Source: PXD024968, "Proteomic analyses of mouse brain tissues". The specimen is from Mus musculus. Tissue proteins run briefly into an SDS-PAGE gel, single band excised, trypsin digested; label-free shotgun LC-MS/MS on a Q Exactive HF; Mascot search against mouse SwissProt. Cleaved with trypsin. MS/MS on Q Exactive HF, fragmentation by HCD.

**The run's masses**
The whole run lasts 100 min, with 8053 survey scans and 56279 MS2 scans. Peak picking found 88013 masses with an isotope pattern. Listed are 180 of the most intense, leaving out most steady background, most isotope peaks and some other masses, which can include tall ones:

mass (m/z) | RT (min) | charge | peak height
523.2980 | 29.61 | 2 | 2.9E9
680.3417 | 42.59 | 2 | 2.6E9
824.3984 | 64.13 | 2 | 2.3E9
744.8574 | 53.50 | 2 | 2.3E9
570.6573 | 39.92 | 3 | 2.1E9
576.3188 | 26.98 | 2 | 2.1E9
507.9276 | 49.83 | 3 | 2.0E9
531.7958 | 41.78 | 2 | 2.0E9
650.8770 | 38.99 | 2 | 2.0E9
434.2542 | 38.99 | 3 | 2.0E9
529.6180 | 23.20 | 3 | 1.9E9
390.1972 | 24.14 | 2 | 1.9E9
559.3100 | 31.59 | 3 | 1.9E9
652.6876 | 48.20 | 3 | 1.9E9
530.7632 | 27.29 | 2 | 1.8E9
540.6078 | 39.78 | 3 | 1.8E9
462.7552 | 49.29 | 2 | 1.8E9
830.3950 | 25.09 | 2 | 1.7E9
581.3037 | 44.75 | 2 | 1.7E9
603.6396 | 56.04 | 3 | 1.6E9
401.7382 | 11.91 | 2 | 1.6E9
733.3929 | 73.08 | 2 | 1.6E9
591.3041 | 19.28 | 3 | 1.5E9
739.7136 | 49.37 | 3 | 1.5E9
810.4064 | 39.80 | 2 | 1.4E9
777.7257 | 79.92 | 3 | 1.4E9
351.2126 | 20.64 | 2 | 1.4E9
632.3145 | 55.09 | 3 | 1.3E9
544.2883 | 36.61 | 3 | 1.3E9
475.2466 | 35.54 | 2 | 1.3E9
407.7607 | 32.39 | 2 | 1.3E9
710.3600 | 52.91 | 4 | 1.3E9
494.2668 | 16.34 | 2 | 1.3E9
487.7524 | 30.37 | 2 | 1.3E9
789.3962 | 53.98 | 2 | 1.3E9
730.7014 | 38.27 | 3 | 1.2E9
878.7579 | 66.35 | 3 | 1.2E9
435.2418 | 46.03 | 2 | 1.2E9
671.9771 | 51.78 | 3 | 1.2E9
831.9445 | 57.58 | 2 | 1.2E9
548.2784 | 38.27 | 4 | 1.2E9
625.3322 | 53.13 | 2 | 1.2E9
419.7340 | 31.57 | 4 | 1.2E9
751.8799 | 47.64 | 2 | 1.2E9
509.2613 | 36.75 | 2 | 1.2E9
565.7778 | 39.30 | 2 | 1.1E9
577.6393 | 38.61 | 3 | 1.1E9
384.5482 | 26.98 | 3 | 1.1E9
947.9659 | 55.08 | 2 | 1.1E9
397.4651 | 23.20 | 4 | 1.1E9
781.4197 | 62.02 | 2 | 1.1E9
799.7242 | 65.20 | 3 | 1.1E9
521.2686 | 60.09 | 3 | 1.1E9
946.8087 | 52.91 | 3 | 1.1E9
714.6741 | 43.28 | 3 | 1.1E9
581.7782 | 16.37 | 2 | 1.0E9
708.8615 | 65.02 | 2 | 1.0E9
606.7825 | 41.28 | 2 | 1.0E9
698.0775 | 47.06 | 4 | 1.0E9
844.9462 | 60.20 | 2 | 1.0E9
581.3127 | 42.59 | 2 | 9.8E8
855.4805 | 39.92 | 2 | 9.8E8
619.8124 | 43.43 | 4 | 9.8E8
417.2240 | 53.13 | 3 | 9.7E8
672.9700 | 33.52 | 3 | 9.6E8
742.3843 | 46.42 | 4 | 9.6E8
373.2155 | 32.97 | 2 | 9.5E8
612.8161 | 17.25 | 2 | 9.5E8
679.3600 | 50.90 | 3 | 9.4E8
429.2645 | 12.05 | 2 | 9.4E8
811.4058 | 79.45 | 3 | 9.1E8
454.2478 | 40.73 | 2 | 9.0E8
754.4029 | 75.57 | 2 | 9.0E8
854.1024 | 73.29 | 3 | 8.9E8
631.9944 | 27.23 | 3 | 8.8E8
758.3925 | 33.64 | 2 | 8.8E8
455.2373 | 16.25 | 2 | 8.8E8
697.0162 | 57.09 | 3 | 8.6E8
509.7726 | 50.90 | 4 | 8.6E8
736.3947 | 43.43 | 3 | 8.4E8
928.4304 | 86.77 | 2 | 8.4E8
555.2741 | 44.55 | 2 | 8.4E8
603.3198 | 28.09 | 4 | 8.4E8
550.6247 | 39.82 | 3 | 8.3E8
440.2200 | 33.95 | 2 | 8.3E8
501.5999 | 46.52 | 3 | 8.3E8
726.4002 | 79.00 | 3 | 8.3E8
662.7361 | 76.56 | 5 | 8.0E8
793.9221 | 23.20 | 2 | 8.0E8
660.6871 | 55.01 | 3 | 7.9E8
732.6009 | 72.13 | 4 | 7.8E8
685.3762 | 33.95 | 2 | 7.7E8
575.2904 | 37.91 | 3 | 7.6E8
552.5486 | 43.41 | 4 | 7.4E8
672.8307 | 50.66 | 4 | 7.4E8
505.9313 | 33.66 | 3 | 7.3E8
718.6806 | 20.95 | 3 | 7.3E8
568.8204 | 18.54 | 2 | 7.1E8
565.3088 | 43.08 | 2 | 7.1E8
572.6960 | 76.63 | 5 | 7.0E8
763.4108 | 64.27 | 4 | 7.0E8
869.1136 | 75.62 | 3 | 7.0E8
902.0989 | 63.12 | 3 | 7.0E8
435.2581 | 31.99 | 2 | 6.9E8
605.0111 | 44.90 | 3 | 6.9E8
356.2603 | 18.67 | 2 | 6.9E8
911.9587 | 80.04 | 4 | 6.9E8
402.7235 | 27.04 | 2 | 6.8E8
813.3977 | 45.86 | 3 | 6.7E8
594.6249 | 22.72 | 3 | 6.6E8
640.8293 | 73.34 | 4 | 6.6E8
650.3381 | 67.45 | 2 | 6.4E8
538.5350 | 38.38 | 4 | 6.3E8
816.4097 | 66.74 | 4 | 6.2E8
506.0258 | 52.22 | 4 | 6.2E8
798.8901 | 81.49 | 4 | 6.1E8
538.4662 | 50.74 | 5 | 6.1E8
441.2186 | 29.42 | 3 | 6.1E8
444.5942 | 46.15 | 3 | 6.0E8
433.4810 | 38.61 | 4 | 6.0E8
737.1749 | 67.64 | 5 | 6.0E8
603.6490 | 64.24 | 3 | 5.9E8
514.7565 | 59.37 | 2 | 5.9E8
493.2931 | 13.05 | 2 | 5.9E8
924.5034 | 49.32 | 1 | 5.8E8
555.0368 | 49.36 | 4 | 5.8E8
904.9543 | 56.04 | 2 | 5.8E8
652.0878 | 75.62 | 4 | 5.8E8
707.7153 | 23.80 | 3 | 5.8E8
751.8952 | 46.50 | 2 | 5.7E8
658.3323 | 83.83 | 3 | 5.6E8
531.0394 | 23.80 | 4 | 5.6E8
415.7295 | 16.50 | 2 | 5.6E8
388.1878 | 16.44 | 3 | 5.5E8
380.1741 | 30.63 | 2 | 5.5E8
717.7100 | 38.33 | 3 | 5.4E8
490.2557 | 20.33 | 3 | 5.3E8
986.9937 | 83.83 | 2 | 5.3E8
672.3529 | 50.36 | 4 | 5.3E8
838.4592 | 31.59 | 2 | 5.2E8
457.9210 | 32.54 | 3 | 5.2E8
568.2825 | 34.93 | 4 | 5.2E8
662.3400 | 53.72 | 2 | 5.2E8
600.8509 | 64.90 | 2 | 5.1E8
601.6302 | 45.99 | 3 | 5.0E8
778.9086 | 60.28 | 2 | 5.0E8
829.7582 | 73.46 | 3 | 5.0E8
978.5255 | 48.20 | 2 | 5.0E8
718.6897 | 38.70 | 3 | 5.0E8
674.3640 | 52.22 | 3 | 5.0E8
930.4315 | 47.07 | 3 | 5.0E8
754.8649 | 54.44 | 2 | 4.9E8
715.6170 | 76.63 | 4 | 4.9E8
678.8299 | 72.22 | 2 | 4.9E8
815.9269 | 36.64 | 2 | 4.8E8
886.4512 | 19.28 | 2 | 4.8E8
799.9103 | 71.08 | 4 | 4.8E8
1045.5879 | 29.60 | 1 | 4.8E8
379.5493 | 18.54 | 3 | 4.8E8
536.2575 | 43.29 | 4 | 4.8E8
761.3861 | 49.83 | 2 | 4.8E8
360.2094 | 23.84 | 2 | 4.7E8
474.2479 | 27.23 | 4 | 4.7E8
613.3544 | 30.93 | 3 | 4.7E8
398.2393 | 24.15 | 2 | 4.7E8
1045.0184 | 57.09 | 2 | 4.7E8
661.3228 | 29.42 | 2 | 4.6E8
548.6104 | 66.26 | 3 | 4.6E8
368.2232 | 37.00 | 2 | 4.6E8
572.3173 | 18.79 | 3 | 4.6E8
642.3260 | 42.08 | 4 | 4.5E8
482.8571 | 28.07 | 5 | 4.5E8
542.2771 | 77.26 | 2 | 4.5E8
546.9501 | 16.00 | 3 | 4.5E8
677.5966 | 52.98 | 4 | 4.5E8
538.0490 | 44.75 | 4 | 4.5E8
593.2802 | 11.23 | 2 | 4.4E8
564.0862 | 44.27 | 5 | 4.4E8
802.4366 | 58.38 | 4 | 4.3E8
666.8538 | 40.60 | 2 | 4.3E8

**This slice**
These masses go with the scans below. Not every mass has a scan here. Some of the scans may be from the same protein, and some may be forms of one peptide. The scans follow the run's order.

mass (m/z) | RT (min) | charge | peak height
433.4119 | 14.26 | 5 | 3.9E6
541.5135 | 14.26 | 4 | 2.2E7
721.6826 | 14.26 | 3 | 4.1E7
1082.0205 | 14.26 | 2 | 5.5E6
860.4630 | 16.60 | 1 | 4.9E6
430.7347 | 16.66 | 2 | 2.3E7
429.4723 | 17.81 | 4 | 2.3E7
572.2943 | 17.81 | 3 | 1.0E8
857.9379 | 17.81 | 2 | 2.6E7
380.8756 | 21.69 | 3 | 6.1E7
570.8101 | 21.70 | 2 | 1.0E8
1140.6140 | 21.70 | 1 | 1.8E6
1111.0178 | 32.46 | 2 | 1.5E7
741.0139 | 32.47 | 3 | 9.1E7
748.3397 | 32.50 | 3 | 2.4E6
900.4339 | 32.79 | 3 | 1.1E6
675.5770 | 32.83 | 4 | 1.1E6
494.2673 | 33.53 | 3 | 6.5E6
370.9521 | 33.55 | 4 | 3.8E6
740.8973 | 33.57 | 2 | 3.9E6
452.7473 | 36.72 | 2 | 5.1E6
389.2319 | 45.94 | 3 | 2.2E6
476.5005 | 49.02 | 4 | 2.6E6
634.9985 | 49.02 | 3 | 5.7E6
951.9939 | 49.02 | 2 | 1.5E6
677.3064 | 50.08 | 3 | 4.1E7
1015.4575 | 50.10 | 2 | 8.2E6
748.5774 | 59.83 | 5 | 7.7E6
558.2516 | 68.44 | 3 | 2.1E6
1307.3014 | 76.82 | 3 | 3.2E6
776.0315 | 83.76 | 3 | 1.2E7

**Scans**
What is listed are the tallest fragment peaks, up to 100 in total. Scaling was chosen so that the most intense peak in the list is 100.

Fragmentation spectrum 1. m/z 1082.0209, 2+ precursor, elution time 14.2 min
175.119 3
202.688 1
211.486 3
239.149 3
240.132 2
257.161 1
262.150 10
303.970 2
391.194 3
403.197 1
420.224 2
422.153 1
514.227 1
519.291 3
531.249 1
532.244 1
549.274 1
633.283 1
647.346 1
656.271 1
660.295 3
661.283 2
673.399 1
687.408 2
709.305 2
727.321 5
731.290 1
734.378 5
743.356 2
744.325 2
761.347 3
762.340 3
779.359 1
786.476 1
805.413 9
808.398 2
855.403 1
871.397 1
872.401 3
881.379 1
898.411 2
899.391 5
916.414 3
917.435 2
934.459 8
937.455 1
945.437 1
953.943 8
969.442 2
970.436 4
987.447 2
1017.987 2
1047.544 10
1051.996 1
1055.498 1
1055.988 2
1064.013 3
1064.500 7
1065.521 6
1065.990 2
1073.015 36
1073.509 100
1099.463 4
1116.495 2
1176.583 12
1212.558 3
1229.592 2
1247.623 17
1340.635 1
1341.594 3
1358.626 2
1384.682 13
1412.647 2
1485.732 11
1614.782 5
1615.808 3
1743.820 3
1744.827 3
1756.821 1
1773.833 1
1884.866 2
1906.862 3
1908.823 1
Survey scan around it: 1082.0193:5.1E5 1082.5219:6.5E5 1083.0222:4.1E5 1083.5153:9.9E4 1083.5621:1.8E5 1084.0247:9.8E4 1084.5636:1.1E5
Leading candidate: QKYEETHAELEASQKESR (99%)
Source protein: Myosin-1 (Myh1, Q5SX40)
Peak assignments: 1073.509 precursor-NH3++, 1073.015 precursor-H2O++, 1247.623 y11, 1384.682 y12, 1176.583 y10, 1485.732 y13, 262.150 y2, 1047.544 y9, 805.413 y7, 953.943 y16++, 934.459 y8, 734.378 y6, 899.391 b7-NH3, 1614.782 y14, 1099.463 b9-NH3, 970.436 b8-NH3, 1341.594 b11-NH3, 391.194 y3, 1744.827 y15 13C, 239.149 b2-H2O, 916.414 b7, 1743.820 y15, 1212.558 b10-NH3, 761.347 b6-H2O, 762.340 b6-NH3, 519.291 y4, 872.401 y15++, 660.295 b5-H2O, 1906.862 y16, 175.119 y1, 420.224 b3, 987.447 b8, 661.283 b5-NH3, 1412.647 b12-NH3, 1358.626 b11, 1116.495 b9, 898.411 b7-H2O, 240.132 b2-NH3, 1884.866 b16-NH3, 743.356 y13++, 969.442 b8-H2O, 917.435 y8-NH3, 1017.987 y17++, 1229.592 b10, 532.244 b4-NH3, 403.197 b3-NH3, 945.437 y16-NH3++, 647.346 y5, 422.153 int. YEE, 549.274 b4, 257.161 b2, 779.359 b6, 531.249 b4-H2O

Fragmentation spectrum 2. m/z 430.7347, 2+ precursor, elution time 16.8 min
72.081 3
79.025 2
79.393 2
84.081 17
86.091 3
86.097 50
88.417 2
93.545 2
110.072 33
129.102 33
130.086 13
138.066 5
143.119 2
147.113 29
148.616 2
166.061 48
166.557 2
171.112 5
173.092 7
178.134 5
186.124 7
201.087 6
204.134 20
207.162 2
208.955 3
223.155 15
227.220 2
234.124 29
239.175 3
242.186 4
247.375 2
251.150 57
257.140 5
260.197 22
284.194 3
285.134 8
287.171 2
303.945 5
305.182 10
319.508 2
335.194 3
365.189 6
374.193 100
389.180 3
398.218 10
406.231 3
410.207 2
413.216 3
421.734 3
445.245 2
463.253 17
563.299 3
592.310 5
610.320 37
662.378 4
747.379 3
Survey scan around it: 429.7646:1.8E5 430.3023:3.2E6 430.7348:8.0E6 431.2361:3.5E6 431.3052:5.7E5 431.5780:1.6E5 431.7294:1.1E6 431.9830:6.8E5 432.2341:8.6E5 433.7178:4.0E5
Leading candidate: IHFGTTGK (99%)
Source protein: Myosin-1 (Myh1, Q5SX40) (or a close relative)
Peak assignments: 374.193 y7++, 251.150 b2, 86.097 immonium L/I, 610.320 y6, 129.102 y1-H2O, 110.072 immonium H, 147.113 y1, 204.134 y2, 463.253 y5, 84.081 immonium K-NH3, 223.155 a2, 130.086 y1-NH3, 305.182 y3, 398.218 b3, 285.134 int. HF, 186.124 y2-H2O, 365.189 y7-H2O++, 257.140 int. HF-CO, 592.310 y6-H2O, 406.231 y4, 747.379 y7, 421.734 precursor-H2O++, 287.171 y3-H2O, 445.245 y5-H2O

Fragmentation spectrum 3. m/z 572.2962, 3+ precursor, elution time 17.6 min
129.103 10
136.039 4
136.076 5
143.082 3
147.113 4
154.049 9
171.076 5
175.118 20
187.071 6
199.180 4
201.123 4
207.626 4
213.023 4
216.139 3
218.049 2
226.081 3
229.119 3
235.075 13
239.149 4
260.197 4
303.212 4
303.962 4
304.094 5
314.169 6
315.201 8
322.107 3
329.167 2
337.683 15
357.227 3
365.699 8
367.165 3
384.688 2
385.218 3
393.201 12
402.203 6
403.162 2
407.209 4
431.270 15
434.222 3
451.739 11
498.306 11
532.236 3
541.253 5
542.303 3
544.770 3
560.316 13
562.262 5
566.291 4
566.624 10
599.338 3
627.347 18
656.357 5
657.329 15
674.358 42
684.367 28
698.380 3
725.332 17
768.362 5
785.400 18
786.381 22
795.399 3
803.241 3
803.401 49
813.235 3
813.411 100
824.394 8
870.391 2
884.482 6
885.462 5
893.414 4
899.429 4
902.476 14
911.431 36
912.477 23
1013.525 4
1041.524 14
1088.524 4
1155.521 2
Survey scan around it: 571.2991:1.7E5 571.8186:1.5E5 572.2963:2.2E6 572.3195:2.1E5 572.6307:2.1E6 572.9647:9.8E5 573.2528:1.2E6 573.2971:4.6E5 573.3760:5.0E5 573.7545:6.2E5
Leading candidate: VRELEGEVENEQKR (99%)
Source protein: Myosin-1 (Myh1, Q5SX40) (or a close relative)
Peak assignments: 813.411 b7, 803.401 y6, 674.358 y5, 684.367 b6, 912.477 b8, 786.381 y6-NH3, 175.118 y1, 785.400 y6-H2O, 627.347 b5, 431.270 y3, 657.329 y5-NH3, 337.683 y5++, 902.476 y7, 1041.524 b9, 560.316 y4, 393.201 y6-H2O++, 498.306 b4, 451.739 y7++, 566.624 precursor-NH3+++, 402.203 y6++, 187.071 int. EG, 884.482 a8, 656.357 y5-H2O, 407.209 b7++, 303.212 y2, 1013.525 a9, 239.149 b2-NH3, 566.291 precursor-H2O+++, 1088.524 y9, 201.123 int. EV-CO, 207.626 y3-NH3++, 795.399 b7-H2O, 544.770 y9++, 229.119 int. EV, 357.227 a3, 542.303 y4-H2O, 385.218 b3, 216.139 y3++, 329.167 y5-NH3++

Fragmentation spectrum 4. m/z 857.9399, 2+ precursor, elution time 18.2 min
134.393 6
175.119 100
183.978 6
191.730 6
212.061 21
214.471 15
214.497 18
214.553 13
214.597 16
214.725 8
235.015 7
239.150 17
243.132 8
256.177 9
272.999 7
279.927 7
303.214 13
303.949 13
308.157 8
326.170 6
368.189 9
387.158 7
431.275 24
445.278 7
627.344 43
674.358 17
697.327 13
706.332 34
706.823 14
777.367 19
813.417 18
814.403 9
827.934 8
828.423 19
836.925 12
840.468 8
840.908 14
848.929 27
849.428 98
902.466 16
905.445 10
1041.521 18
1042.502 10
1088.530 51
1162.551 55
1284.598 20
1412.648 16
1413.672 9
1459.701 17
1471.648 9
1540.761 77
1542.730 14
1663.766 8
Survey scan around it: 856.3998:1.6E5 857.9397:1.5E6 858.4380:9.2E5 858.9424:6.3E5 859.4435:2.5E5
Same neutral mass as scan 3, at another charge. The peaks in common include scan 3's b7, b9, y1, y2, y3, y5, y7 and y9.
Leading candidate: VRELEGEVENEQKR (99%)
Source protein: Myosin-1 (Myh1, Q5SX40) (or a close relative)
Peak assignments: 175.119 y1, 849.428 precursor-NH3++, 1540.761 b13, 1088.530 y9, 627.344 b5, 848.929 precursor-H2O++, 431.275 y3, 1284.598 b11, 813.417 b7, 1041.521 b9, 239.150 b2-NH3, 674.358 y5, 1459.701 y12, 902.466 y7, 1412.648 b12, 303.214 y2, 256.177 b2, 368.189 b3-NH3, 243.132 int. EL

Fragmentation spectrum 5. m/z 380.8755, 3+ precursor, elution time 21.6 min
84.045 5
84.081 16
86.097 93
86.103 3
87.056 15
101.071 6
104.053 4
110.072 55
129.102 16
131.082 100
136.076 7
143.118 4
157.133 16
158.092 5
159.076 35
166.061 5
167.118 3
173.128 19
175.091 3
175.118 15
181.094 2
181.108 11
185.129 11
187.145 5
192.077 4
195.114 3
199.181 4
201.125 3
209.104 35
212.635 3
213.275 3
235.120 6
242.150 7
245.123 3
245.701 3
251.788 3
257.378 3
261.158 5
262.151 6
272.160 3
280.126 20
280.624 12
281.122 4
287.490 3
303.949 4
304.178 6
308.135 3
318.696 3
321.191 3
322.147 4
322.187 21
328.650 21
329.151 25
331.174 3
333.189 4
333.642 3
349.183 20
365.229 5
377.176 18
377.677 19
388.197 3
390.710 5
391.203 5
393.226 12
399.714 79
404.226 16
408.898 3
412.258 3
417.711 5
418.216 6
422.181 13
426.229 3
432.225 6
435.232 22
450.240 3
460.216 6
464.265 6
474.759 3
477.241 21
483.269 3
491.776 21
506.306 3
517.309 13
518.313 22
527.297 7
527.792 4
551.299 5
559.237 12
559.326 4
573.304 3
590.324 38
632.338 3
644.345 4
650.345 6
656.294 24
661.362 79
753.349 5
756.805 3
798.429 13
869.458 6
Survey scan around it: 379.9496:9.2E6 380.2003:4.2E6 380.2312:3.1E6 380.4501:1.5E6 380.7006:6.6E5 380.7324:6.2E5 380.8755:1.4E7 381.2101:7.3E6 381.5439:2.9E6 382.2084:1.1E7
Leading candidate: SALAHALQSSR (99%)
Source protein: Myosin-1 (Myh1, Q5SX40)
Peak assignments: 131.082 a2, 86.097 immonium L/I, 661.362 y6, 399.714 y7++, 110.072 immonium H, 590.324 y5, 159.076 b2, 209.104 int. AH, 435.232 y8++, 491.776 y9++, 322.187 int. LAH, 477.241 y4, 349.183 y3, 157.133 int. AL-CO, 175.118 y1, 798.429 y7, 393.226 int. ALAH, 181.108 int. AH-CO, 185.129 int. AL, 242.150 int. LQ, 527.297 y10++, 460.216 y4-NH3, 262.151 y2, 101.071 immonium Q, 869.458 y8, 158.092 y1-NH3, 551.299 b6, 84.045 immonium Q-NH3, 390.710 y7-H2O++, 391.203 y7-NH3++, 331.174 y3-H2O, 573.304 y5-NH3, 245.123 y2-NH3, 272.160 b3, 426.229 y8-H2O++

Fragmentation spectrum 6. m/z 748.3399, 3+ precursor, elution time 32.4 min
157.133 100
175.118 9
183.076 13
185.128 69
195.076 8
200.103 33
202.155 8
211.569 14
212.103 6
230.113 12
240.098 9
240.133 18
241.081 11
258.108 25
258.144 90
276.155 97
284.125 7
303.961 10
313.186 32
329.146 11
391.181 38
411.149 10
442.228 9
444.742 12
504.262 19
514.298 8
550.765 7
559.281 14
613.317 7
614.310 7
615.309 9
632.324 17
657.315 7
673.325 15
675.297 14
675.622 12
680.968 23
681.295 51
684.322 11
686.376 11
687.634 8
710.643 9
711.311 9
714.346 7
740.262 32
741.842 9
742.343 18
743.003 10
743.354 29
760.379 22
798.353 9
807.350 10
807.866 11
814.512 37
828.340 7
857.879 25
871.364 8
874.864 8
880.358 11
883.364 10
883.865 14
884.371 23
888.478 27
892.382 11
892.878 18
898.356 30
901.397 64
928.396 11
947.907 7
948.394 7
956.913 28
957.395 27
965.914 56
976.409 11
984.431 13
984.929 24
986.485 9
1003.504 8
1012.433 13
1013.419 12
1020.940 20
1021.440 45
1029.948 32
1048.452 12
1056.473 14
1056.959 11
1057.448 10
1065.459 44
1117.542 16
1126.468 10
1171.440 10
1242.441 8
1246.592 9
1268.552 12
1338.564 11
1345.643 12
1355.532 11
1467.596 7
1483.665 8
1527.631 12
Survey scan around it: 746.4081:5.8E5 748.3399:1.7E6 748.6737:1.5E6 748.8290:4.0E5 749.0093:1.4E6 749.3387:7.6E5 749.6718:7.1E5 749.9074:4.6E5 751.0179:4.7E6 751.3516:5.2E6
Leading candidate: LAQESTMDVENDKQQLDEK with a sodium ion in place of a proton (+21.982 Da) (unlocalised) (90%)
Source protein: Myosin-1 (Myh1, Q5SX40)
Peak assignments: 157.133 a2, 276.155 y2, 258.144 y2-H2O, 185.128 b2, 901.397 y15++, 965.914 y16++, 1021.440 y17-NH3++, 1065.459 y18++, 391.181 y3, 200.103 int. AQ, 313.186 b3, 1029.948 y17++, 898.356 b8, 956.913 y16-H2O++, 957.395 y16-NH3++, 888.478 y7, 258.108 int. QE, 857.879 y14++, 984.929 b17++ 13C, 760.379 y6, 1020.940 y17-H2O++, 504.262 y4, 892.878 y15-NH3++, 742.343 precursor-H2O+++, 632.324 y5, 1117.542 y9, 673.325 y11++, 559.281 y9++, 984.431 b17++, 1345.643 y11, 444.742 y7++, 230.113 int. QE-CO, 329.146 int. AQE, 892.382 y15-H2O++, 1056.959 y18-NH3++, 1355.532 b12, 807.350 y13++, 1126.468 b10, 442.228 b4, 710.643 y18+++, 1246.592 y10, 240.098 int. QE-H2O, 741.842 y12++, 798.353 y13-H2O++, 986.485 y8-NH3, 1003.504 y8, 614.310 y5-H2O, 550.765 y9-NH3++

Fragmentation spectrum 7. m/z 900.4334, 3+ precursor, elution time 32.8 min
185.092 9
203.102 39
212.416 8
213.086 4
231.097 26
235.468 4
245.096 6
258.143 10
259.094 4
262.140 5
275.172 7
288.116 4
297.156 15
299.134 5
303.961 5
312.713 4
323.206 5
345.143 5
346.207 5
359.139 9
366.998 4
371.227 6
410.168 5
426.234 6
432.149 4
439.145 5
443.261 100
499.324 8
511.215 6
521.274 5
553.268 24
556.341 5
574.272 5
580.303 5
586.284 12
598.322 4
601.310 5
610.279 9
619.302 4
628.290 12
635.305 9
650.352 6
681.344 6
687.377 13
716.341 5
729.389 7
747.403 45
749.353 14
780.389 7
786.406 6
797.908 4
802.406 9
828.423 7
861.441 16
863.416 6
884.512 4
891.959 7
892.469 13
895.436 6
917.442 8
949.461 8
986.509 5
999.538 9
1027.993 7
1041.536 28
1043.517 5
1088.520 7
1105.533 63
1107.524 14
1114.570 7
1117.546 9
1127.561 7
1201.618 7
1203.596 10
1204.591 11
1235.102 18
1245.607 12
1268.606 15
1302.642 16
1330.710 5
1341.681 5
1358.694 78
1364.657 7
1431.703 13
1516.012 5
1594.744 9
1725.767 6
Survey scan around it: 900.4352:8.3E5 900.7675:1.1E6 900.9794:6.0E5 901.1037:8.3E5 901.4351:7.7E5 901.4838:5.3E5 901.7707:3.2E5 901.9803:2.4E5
Leading candidate: TEGGTTVTVKDDQVYPM[Oxidation]NPPKYDK (99%)
Source protein: Myosin-1 (Myh1, Q5SX40)
Peak assignments: 1105.533 y9, 747.403 y6, 203.102 a2, 1041.536 y9-CH4SO, 231.097 b2, 553.268 y9++, 1235.102 y22++, 861.441 y7, 1268.606 y10, 1431.703 b14, 628.290 b7-H2O, 1204.591 b12, 359.139 int. PM[Oxidation]N, 1594.744 b15, 828.423 b9-H2O, 1127.561 y19++, 729.389 y6-H2O, 1088.520 y9-NH3, 1725.767 y14, 650.352 y5, 262.140 y2, 345.143 b4, 521.274 y9-CH4SO++, 323.206 int. PPK, 716.341 b14++, 288.116 b3, 213.086 b2-H2O

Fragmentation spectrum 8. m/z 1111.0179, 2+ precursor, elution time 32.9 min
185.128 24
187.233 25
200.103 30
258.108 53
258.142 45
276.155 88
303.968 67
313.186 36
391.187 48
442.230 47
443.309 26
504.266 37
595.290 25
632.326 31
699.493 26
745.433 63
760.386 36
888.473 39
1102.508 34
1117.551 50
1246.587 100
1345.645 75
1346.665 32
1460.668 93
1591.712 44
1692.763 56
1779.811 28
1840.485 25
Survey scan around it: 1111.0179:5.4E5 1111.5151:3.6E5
Against scan 6, the neutral mass is about 21.98 Da lighter. The peaks in common include scan 6's y3, y4, y5, y6, y7, y9, y10 and y11.
Leading candidate: LAQESTMDVENDKQQLDEK (99%)
Source protein: Myosin-1 (Myh1, Q5SX40)
Peak assignments: 1246.587 y10, 1460.668 y12, 276.155 y2, 1345.645 y11, 1692.763 y14, 258.108 int. QE, 1117.551 y9, 391.187 y3, 442.230 b4, 258.142 y2-H2O, 1591.712 y13, 888.473 y7, 504.266 y4, 760.386 y6, 313.186 b3, 1102.508 precursor-NH3++, 632.326 y5, 200.103 int. AQ, 1779.811 y15, 185.128 b2

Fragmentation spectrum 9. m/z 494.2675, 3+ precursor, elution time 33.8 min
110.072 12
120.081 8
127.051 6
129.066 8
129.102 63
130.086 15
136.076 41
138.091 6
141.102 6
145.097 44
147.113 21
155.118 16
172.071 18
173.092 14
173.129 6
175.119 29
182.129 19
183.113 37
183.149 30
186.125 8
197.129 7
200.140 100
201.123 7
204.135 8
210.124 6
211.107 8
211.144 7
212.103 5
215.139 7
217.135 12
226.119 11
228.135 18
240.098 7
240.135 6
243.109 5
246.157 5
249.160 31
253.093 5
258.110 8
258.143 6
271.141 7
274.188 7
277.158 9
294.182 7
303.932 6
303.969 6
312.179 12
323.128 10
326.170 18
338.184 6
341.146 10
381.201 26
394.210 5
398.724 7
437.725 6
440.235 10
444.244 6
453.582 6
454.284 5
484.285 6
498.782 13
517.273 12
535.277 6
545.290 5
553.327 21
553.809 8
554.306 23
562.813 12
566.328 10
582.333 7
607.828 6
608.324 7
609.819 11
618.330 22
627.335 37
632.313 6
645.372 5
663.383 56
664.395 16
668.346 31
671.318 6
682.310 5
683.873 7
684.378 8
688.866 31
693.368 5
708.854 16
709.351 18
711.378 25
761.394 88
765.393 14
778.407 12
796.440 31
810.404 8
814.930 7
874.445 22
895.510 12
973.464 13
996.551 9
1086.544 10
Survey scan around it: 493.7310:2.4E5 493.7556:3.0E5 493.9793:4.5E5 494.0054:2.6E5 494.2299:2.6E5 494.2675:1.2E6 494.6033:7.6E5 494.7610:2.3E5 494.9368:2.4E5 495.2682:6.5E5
Leading candidate: NLEQTVKDLQHR (99%)
Source protein: Myosin-1 (Myh1, Q5SX40) (or a close relative)
Peak assignments: 200.140 a2, 627.335 y10++, 668.346 y5, 796.440 y6, 175.119 y1, 554.306 y9-NH3++, 618.330 y10-H2O++, 553.327 y4, 228.135 b2, 326.170 y5-NH3++, 498.782 y8++, 110.072 immonium H, 895.510 y7, 562.813 y9++, 312.179 y2, 440.235 y3, 996.551 y8, 211.107 b2-NH3, 553.809 y9-H2O++, 684.378 y11++ 13C, 683.873 y11++, 398.724 y6++, 210.124 b2-H2O, 444.244 int. TVKD

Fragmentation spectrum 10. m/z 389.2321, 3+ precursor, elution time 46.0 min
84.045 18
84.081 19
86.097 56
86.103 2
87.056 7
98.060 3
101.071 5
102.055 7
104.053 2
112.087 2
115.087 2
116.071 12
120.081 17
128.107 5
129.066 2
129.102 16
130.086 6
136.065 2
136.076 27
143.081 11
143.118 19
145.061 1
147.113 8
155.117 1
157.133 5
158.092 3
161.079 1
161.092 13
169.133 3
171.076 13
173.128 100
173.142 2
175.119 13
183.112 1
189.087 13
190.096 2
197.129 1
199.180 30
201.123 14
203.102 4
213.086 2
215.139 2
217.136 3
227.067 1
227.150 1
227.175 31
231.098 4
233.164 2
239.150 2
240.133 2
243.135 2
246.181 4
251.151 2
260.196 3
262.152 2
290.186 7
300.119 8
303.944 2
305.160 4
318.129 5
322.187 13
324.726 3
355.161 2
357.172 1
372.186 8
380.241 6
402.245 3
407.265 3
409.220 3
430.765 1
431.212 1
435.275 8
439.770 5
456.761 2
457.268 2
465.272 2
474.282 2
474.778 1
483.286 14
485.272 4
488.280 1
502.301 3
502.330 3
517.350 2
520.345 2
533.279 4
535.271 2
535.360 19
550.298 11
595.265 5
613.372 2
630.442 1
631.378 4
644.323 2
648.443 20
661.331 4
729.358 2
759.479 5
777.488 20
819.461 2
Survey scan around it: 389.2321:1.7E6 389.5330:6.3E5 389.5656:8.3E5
Leading candidate: SLSTELFKLK (50%); alternatively SLSTELFKIK (50%)
These differ only by I and L, which have the same mass.
Source protein: Myosin-1 (Myh1, Q5SX40) (or a close relative)
Peak assignments, taking the likeliest candidate: 173.128 a2, 86.097 immonium L/I, 648.443 y5, 777.488 y6, 84.081 immonium K-NH3, 535.360 y4, 84.045 immonium E-H2O, 120.081 immonium F, 129.102 y1-H2O, 201.123 b2, 483.286 y8++, 300.119 int. STE-H2O, 147.113 y1, 102.055 immonium E, 380.241 y6-H2O++, 130.086 y1-NH3, 318.129 int. STE, 439.770 y7++, 759.479 y6-H2O, 260.196 y2, 324.726 y5++, 517.350 y4-H2O, 474.282 y8-H2O++, 431.212 int. LSTE, 430.765 y7-H2O++, 183.112 b2-H2O, 474.778 y8-NH3++

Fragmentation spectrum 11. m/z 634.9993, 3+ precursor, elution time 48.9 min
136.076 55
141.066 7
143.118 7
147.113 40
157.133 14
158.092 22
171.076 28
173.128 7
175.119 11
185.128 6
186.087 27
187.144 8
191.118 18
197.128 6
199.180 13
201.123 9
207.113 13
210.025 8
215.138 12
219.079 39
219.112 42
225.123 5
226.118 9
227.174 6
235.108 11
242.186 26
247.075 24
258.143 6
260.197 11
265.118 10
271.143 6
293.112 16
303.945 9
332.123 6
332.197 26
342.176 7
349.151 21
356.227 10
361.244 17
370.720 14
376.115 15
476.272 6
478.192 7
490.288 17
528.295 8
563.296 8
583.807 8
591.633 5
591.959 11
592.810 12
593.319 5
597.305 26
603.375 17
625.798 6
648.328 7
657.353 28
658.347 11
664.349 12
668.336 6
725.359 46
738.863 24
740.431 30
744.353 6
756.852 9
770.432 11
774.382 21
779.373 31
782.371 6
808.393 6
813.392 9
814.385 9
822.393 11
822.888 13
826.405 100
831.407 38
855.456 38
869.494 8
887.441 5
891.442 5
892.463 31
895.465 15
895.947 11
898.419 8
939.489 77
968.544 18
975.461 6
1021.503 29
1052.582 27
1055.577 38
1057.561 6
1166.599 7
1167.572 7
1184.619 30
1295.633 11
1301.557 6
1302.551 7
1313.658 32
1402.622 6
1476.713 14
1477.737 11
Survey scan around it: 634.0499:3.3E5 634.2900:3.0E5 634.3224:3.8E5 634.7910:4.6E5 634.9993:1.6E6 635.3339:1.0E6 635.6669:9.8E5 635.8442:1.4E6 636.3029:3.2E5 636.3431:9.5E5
Leading candidate: IKNAYEESLDHLETLK (99%)
Source protein: Myosin-1 (Myh1, Q5SX40)
Peak assignments: 136.076 immonium Y, 147.113 y1, 1055.577 y9, 831.407 y14++, 855.456 y7, 1313.658 y11, 740.431 y6, 1184.619 y10, 242.186 b2, 597.305 y15+++, 738.863 y12++, 349.151 int. NAY, 774.382 y13++, 968.544 y8, 603.375 y5, 490.288 y4, 361.244 y3, 895.465 y15++, 1476.713 y12, 370.720 y6++, 822.888 y14-NH3++, 592.810 y10++, 260.197 y2, 1295.633 y11-H2O, 822.393 b14++, 356.227 b3, 813.392 b14-H2O++, 583.807 y10-H2O++, 528.295 y9++, 1166.599 y10-H2O, 478.192 int. NAYE, 1167.572 y10-NH3, 648.328 y11-H2O++
Another precursor seems to contribute: AFIITGQTYTR/2 at m/z 635.84, with 175.119 y1, 219.112 b2, 332.197 b3, 668.336 y5, 725.359 y6, 826.405 y7, 939.489 y8

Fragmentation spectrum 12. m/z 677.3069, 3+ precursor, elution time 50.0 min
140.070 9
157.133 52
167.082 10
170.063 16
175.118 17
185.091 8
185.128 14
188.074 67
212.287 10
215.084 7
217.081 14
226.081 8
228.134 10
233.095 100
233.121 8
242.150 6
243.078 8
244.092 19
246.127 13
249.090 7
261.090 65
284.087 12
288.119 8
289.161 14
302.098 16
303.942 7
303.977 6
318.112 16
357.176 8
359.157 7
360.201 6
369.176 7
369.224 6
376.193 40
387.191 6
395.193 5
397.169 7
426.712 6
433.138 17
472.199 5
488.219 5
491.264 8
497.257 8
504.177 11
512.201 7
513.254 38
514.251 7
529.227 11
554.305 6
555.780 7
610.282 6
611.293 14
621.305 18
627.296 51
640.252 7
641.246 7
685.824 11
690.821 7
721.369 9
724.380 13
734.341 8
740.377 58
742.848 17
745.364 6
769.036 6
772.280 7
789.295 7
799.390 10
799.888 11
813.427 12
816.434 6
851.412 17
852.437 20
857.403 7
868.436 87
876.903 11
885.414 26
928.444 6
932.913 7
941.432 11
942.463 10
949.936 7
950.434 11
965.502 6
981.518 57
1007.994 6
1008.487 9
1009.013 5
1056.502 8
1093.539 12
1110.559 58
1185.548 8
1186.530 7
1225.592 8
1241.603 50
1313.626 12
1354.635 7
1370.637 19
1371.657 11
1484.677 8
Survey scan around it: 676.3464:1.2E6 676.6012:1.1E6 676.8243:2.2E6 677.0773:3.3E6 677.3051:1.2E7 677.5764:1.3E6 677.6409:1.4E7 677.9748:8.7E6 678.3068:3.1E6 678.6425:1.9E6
Leading candidate: MEGDLNEMEIQLNHSNR (99%)
Source protein: Myosin-1 (Myh1, Q5SX40) (or a close relative)
Peak assignments: 233.095 a2, 868.436 y7, 261.090 b2, 740.377 y6, 1110.559 y9, 981.518 y8, 627.296 y5, 1241.603 y10, 376.193 y3, 513.254 y4, 885.414 y15++, 1370.637 y11, 244.092 int. NE, 621.305 y10++, 742.848 y12++, 851.412 y7-NH3, 175.118 y1, 433.138 b4, 302.098 int. EGD, 318.112 b3, 289.161 y2, 284.087 int. EGD-H2O, 1093.539 y9-NH3, 950.434 y16++ 13C, 799.888 y13++ 13C, 685.824 y11++, 504.177 int. NEME, 876.903 y15-NH3++, 799.390 y13++, 228.134 int. LN, 1484.677 y12, 734.341 y12-NH3++, 243.078 b2-H2O, 357.176 int. LNE, 226.081 int. NE-H2O, 491.264 y8++, 949.936 y16++, 772.280 b7-NH3, 555.780 y9++, 242.150 int. IQ, 488.219 int. LNEM

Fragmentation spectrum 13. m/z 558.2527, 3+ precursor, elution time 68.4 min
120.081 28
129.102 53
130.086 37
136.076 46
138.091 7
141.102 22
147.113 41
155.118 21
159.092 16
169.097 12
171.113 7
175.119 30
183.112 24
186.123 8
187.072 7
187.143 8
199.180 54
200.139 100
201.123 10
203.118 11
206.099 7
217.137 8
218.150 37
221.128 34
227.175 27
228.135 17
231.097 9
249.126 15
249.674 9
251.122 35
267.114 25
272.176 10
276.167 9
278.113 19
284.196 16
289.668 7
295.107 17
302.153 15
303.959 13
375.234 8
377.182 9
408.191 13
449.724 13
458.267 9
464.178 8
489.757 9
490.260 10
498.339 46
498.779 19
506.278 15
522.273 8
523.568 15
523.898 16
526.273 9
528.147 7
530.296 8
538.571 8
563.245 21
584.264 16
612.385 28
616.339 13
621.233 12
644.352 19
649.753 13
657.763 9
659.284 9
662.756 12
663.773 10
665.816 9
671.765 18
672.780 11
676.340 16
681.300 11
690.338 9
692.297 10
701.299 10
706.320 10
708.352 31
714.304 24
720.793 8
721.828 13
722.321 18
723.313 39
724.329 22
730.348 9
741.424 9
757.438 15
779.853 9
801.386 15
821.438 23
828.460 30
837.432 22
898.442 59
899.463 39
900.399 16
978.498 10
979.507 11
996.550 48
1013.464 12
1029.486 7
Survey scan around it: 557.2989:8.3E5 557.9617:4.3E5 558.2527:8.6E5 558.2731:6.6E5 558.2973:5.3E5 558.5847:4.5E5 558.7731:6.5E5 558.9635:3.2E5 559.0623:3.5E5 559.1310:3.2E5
Leading candidate: NLTEEMAGLDETIAK with a calcium ion in place of two protons (+37.947 Da); the site is not settled (40%)
Source protein: Myosin-1 (Myh1, Q5SX40) (or a close relative), if the peptide is right
Peak assignments: 200.139 a2, 129.102 y1-H2O, 147.113 y1, 723.313 y13++, 130.086 y1-NH3, 218.150 y2, 828.460 y8-H2O, 714.304 y13-H2O++, 228.135 b2, 676.340 y6, 672.780 y12++, 201.123 y2-NH3, 663.773 y12-H2O++, 779.853 y14++

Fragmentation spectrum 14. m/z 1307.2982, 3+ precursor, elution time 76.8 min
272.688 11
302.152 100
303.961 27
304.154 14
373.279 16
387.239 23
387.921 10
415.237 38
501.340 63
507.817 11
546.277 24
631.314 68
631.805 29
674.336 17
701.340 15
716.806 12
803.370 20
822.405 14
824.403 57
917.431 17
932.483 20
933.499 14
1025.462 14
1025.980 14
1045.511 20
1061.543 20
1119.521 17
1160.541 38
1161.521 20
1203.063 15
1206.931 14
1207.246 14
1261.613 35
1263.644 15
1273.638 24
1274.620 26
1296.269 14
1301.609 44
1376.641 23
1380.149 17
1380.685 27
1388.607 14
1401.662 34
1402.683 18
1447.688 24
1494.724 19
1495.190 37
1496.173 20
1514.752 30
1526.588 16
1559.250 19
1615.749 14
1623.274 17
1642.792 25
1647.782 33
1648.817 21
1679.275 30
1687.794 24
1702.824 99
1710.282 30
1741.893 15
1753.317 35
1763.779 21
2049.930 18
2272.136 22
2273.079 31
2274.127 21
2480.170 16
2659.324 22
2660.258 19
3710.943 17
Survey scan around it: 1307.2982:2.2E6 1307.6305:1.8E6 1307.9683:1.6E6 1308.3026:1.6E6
Leading candidate: MVALMQEKNDLQLQVQ[Deamidated]SEADSLADAEERC[Carbamidomethyl]DQLIK (70%); alternatively MVALMQEKNDLQLQ[Deamidated]VQSEADSLADAEERC[Carbamidomethyl]DQLIK (20%)
The doubt is over which residue is modified.
Source protein: Myosin-1 (Myh1, Q5SX40)
Peak assignments, taking the likeliest candidate: 302.152 b3, 631.314 y10++, 501.340 y4, 824.403 y14++, 1301.609 precursor-NH3+++, 415.237 b4, 1160.541 b10, 1495.190 y26++, 1753.317 y30++, 1261.613 y10, 1401.662 b12, 1647.782 y14, 2273.079 b20, 1514.752 b13, 1679.275 y29-NH3++, 1710.282 b30++, 1380.685 y24++, 1687.794 y29++, 1447.688 y12, 546.277 b5, 1273.638 b11, 1376.641 y11, 387.239 a4, 932.483 y7, 1061.543 y8, 1045.511 b9, 803.370 b7, 1559.250 y27++, 2049.930 y18, 674.336 b6, 917.431 y16++, 373.279 y3, 1741.893 b15, 701.340 b12++, 1025.462 y18++

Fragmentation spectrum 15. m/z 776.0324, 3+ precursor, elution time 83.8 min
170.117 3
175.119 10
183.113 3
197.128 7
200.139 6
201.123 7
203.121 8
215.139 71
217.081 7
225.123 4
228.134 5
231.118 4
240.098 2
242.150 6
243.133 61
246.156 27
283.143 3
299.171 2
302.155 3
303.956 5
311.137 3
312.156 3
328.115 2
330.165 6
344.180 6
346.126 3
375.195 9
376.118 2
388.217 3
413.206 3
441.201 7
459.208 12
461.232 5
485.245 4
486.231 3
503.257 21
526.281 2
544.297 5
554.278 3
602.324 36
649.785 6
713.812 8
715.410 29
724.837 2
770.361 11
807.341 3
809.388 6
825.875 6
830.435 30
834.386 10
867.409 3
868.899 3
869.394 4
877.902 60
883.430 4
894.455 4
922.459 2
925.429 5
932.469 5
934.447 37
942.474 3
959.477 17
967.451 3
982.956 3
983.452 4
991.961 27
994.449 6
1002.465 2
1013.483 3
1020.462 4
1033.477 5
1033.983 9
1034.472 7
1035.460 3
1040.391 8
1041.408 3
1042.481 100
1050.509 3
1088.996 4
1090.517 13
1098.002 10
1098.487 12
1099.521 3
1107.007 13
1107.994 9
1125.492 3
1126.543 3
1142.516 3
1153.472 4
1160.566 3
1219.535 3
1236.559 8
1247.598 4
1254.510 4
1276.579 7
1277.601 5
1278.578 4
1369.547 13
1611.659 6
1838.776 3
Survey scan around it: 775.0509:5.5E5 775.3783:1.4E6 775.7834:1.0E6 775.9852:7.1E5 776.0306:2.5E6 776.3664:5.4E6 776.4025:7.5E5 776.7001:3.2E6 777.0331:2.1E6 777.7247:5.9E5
Leading candidate: [Acetyl]-SSLEISNSC[Carbamidomethyl]FSPEMRLPSSR (90%)
Source protein: Molybdenum cofactor synthesis 2 (Mocs2, E9PVP5)
Peak assignments: 877.902 y15++, 934.447 y16++, 715.410 y6, 1090.517 y19-NH3++, 459.208 b4, 770.361 precursor-NH3+++, 175.119 y1, 834.386 y14++, 441.201 b4-H2O, 217.081 b2, 1611.659 b14, 825.875 y14-NH3++, 330.165 b3, 925.429 y16-H2O++, 869.394 y15-NH3++, 1254.510 b11, 554.278 b5-H2O, 312.156 b3-H2O, 868.899 y15-H2O++, 724.837 y12-H2O++

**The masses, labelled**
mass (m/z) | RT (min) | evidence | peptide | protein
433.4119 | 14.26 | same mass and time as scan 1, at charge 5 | QKYEETHAELEASQKESR | Myh1
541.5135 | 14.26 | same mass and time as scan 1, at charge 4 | QKYEETHAELEASQKESR | Myh1
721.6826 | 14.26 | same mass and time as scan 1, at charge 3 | QKYEETHAELEASQKESR | Myh1
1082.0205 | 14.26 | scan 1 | QKYEETHAELEASQKESR | Myh1
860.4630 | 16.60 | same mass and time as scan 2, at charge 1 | IHFGTTGK | Myh1 (or a close relative)
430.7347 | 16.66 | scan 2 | IHFGTTGK | Myh1 (or a close relative)
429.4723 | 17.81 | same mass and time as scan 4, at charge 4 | VRELEGEVENEQKR | Myh1 (or a close relative)
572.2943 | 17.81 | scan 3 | VRELEGEVENEQKR | Myh1 (or a close relative)
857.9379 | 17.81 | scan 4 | VRELEGEVENEQKR | Myh1 (or a close relative)
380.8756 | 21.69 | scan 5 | SALAHALQSSR | Myh1
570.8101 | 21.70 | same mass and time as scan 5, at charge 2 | SALAHALQSSR | Myh1
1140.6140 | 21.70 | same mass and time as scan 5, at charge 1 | SALAHALQSSR | Myh1
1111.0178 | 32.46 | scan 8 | LAQESTMDVENDKQQLDEK | Myh1
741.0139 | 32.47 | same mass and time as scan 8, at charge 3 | LAQESTMDVENDKQQLDEK | Myh1
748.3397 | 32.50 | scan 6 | LAQESTMDVENDKQQLDEK with a sodium ion in place of a proton (+21.982 Da) (unlocalised) | Myh1
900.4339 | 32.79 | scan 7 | TEGGTTVTVKDDQVYPM[Oxidation]NPPKYDK | Myh1
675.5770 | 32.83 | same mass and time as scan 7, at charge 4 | TEGGTTVTVKDDQVYPM[Oxidation]NPPKYDK | Myh1
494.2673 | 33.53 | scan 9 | NLEQTVKDLQHR | Myh1 (or a close relative)
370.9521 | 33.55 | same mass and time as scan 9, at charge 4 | NLEQTVKDLQHR | Myh1 (or a close relative)
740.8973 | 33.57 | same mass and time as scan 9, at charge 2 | NLEQTVKDLQHR | Myh1 (or a close relative)
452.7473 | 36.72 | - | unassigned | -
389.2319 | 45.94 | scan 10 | SLSTELFKLK (I or L uncertain) | Myh1 (or a close relative)
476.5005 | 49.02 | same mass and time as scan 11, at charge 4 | IKNAYEESLDHLETLK | Myh1
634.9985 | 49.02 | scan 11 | IKNAYEESLDHLETLK | Myh1
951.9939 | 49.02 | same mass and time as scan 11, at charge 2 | IKNAYEESLDHLETLK | Myh1
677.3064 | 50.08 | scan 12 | MEGDLNEMEIQLNHSNR | Myh1 (or a close relative)
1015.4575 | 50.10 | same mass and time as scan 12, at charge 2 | MEGDLNEMEIQLNHSNR | Myh1 (or a close relative)
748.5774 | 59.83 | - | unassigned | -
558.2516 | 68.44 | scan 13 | NLTEEMAGLDETIAK, carrying a calcium ion in place of two protons (+37.947 Da) at an undetermined site (only a guess) | Myh1 (or a close relative), if the peptide is right
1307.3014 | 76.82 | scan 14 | MVALMQEKNDLQLQVQ[Deamidated]SEADSLADAEERC[Carbamidomethyl]DQLIK (site uncertain) | Myh1
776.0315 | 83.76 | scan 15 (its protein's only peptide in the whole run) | [Acetyl]-SSLEISNSC[Carbamidomethyl]FSPEMRLPSSR | Mocs2 (rests on one peptide)

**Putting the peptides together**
- Scans 1, 2, 3, 4, 5, 6, 7, 8, 9, 10, 11, 12 and 14: 11 peptides of Myosin-1 (Myh1, Q5SX40). These scans cover residues 64-87, 253-260, 884-917, 1068-1086, 1334-1344, 1465-1506, 1625-1641, 1792-1803 and 1826-1839 of its 1942 residues. 5 of the peptides could also come from a close relative. Scan 13 may belong here too.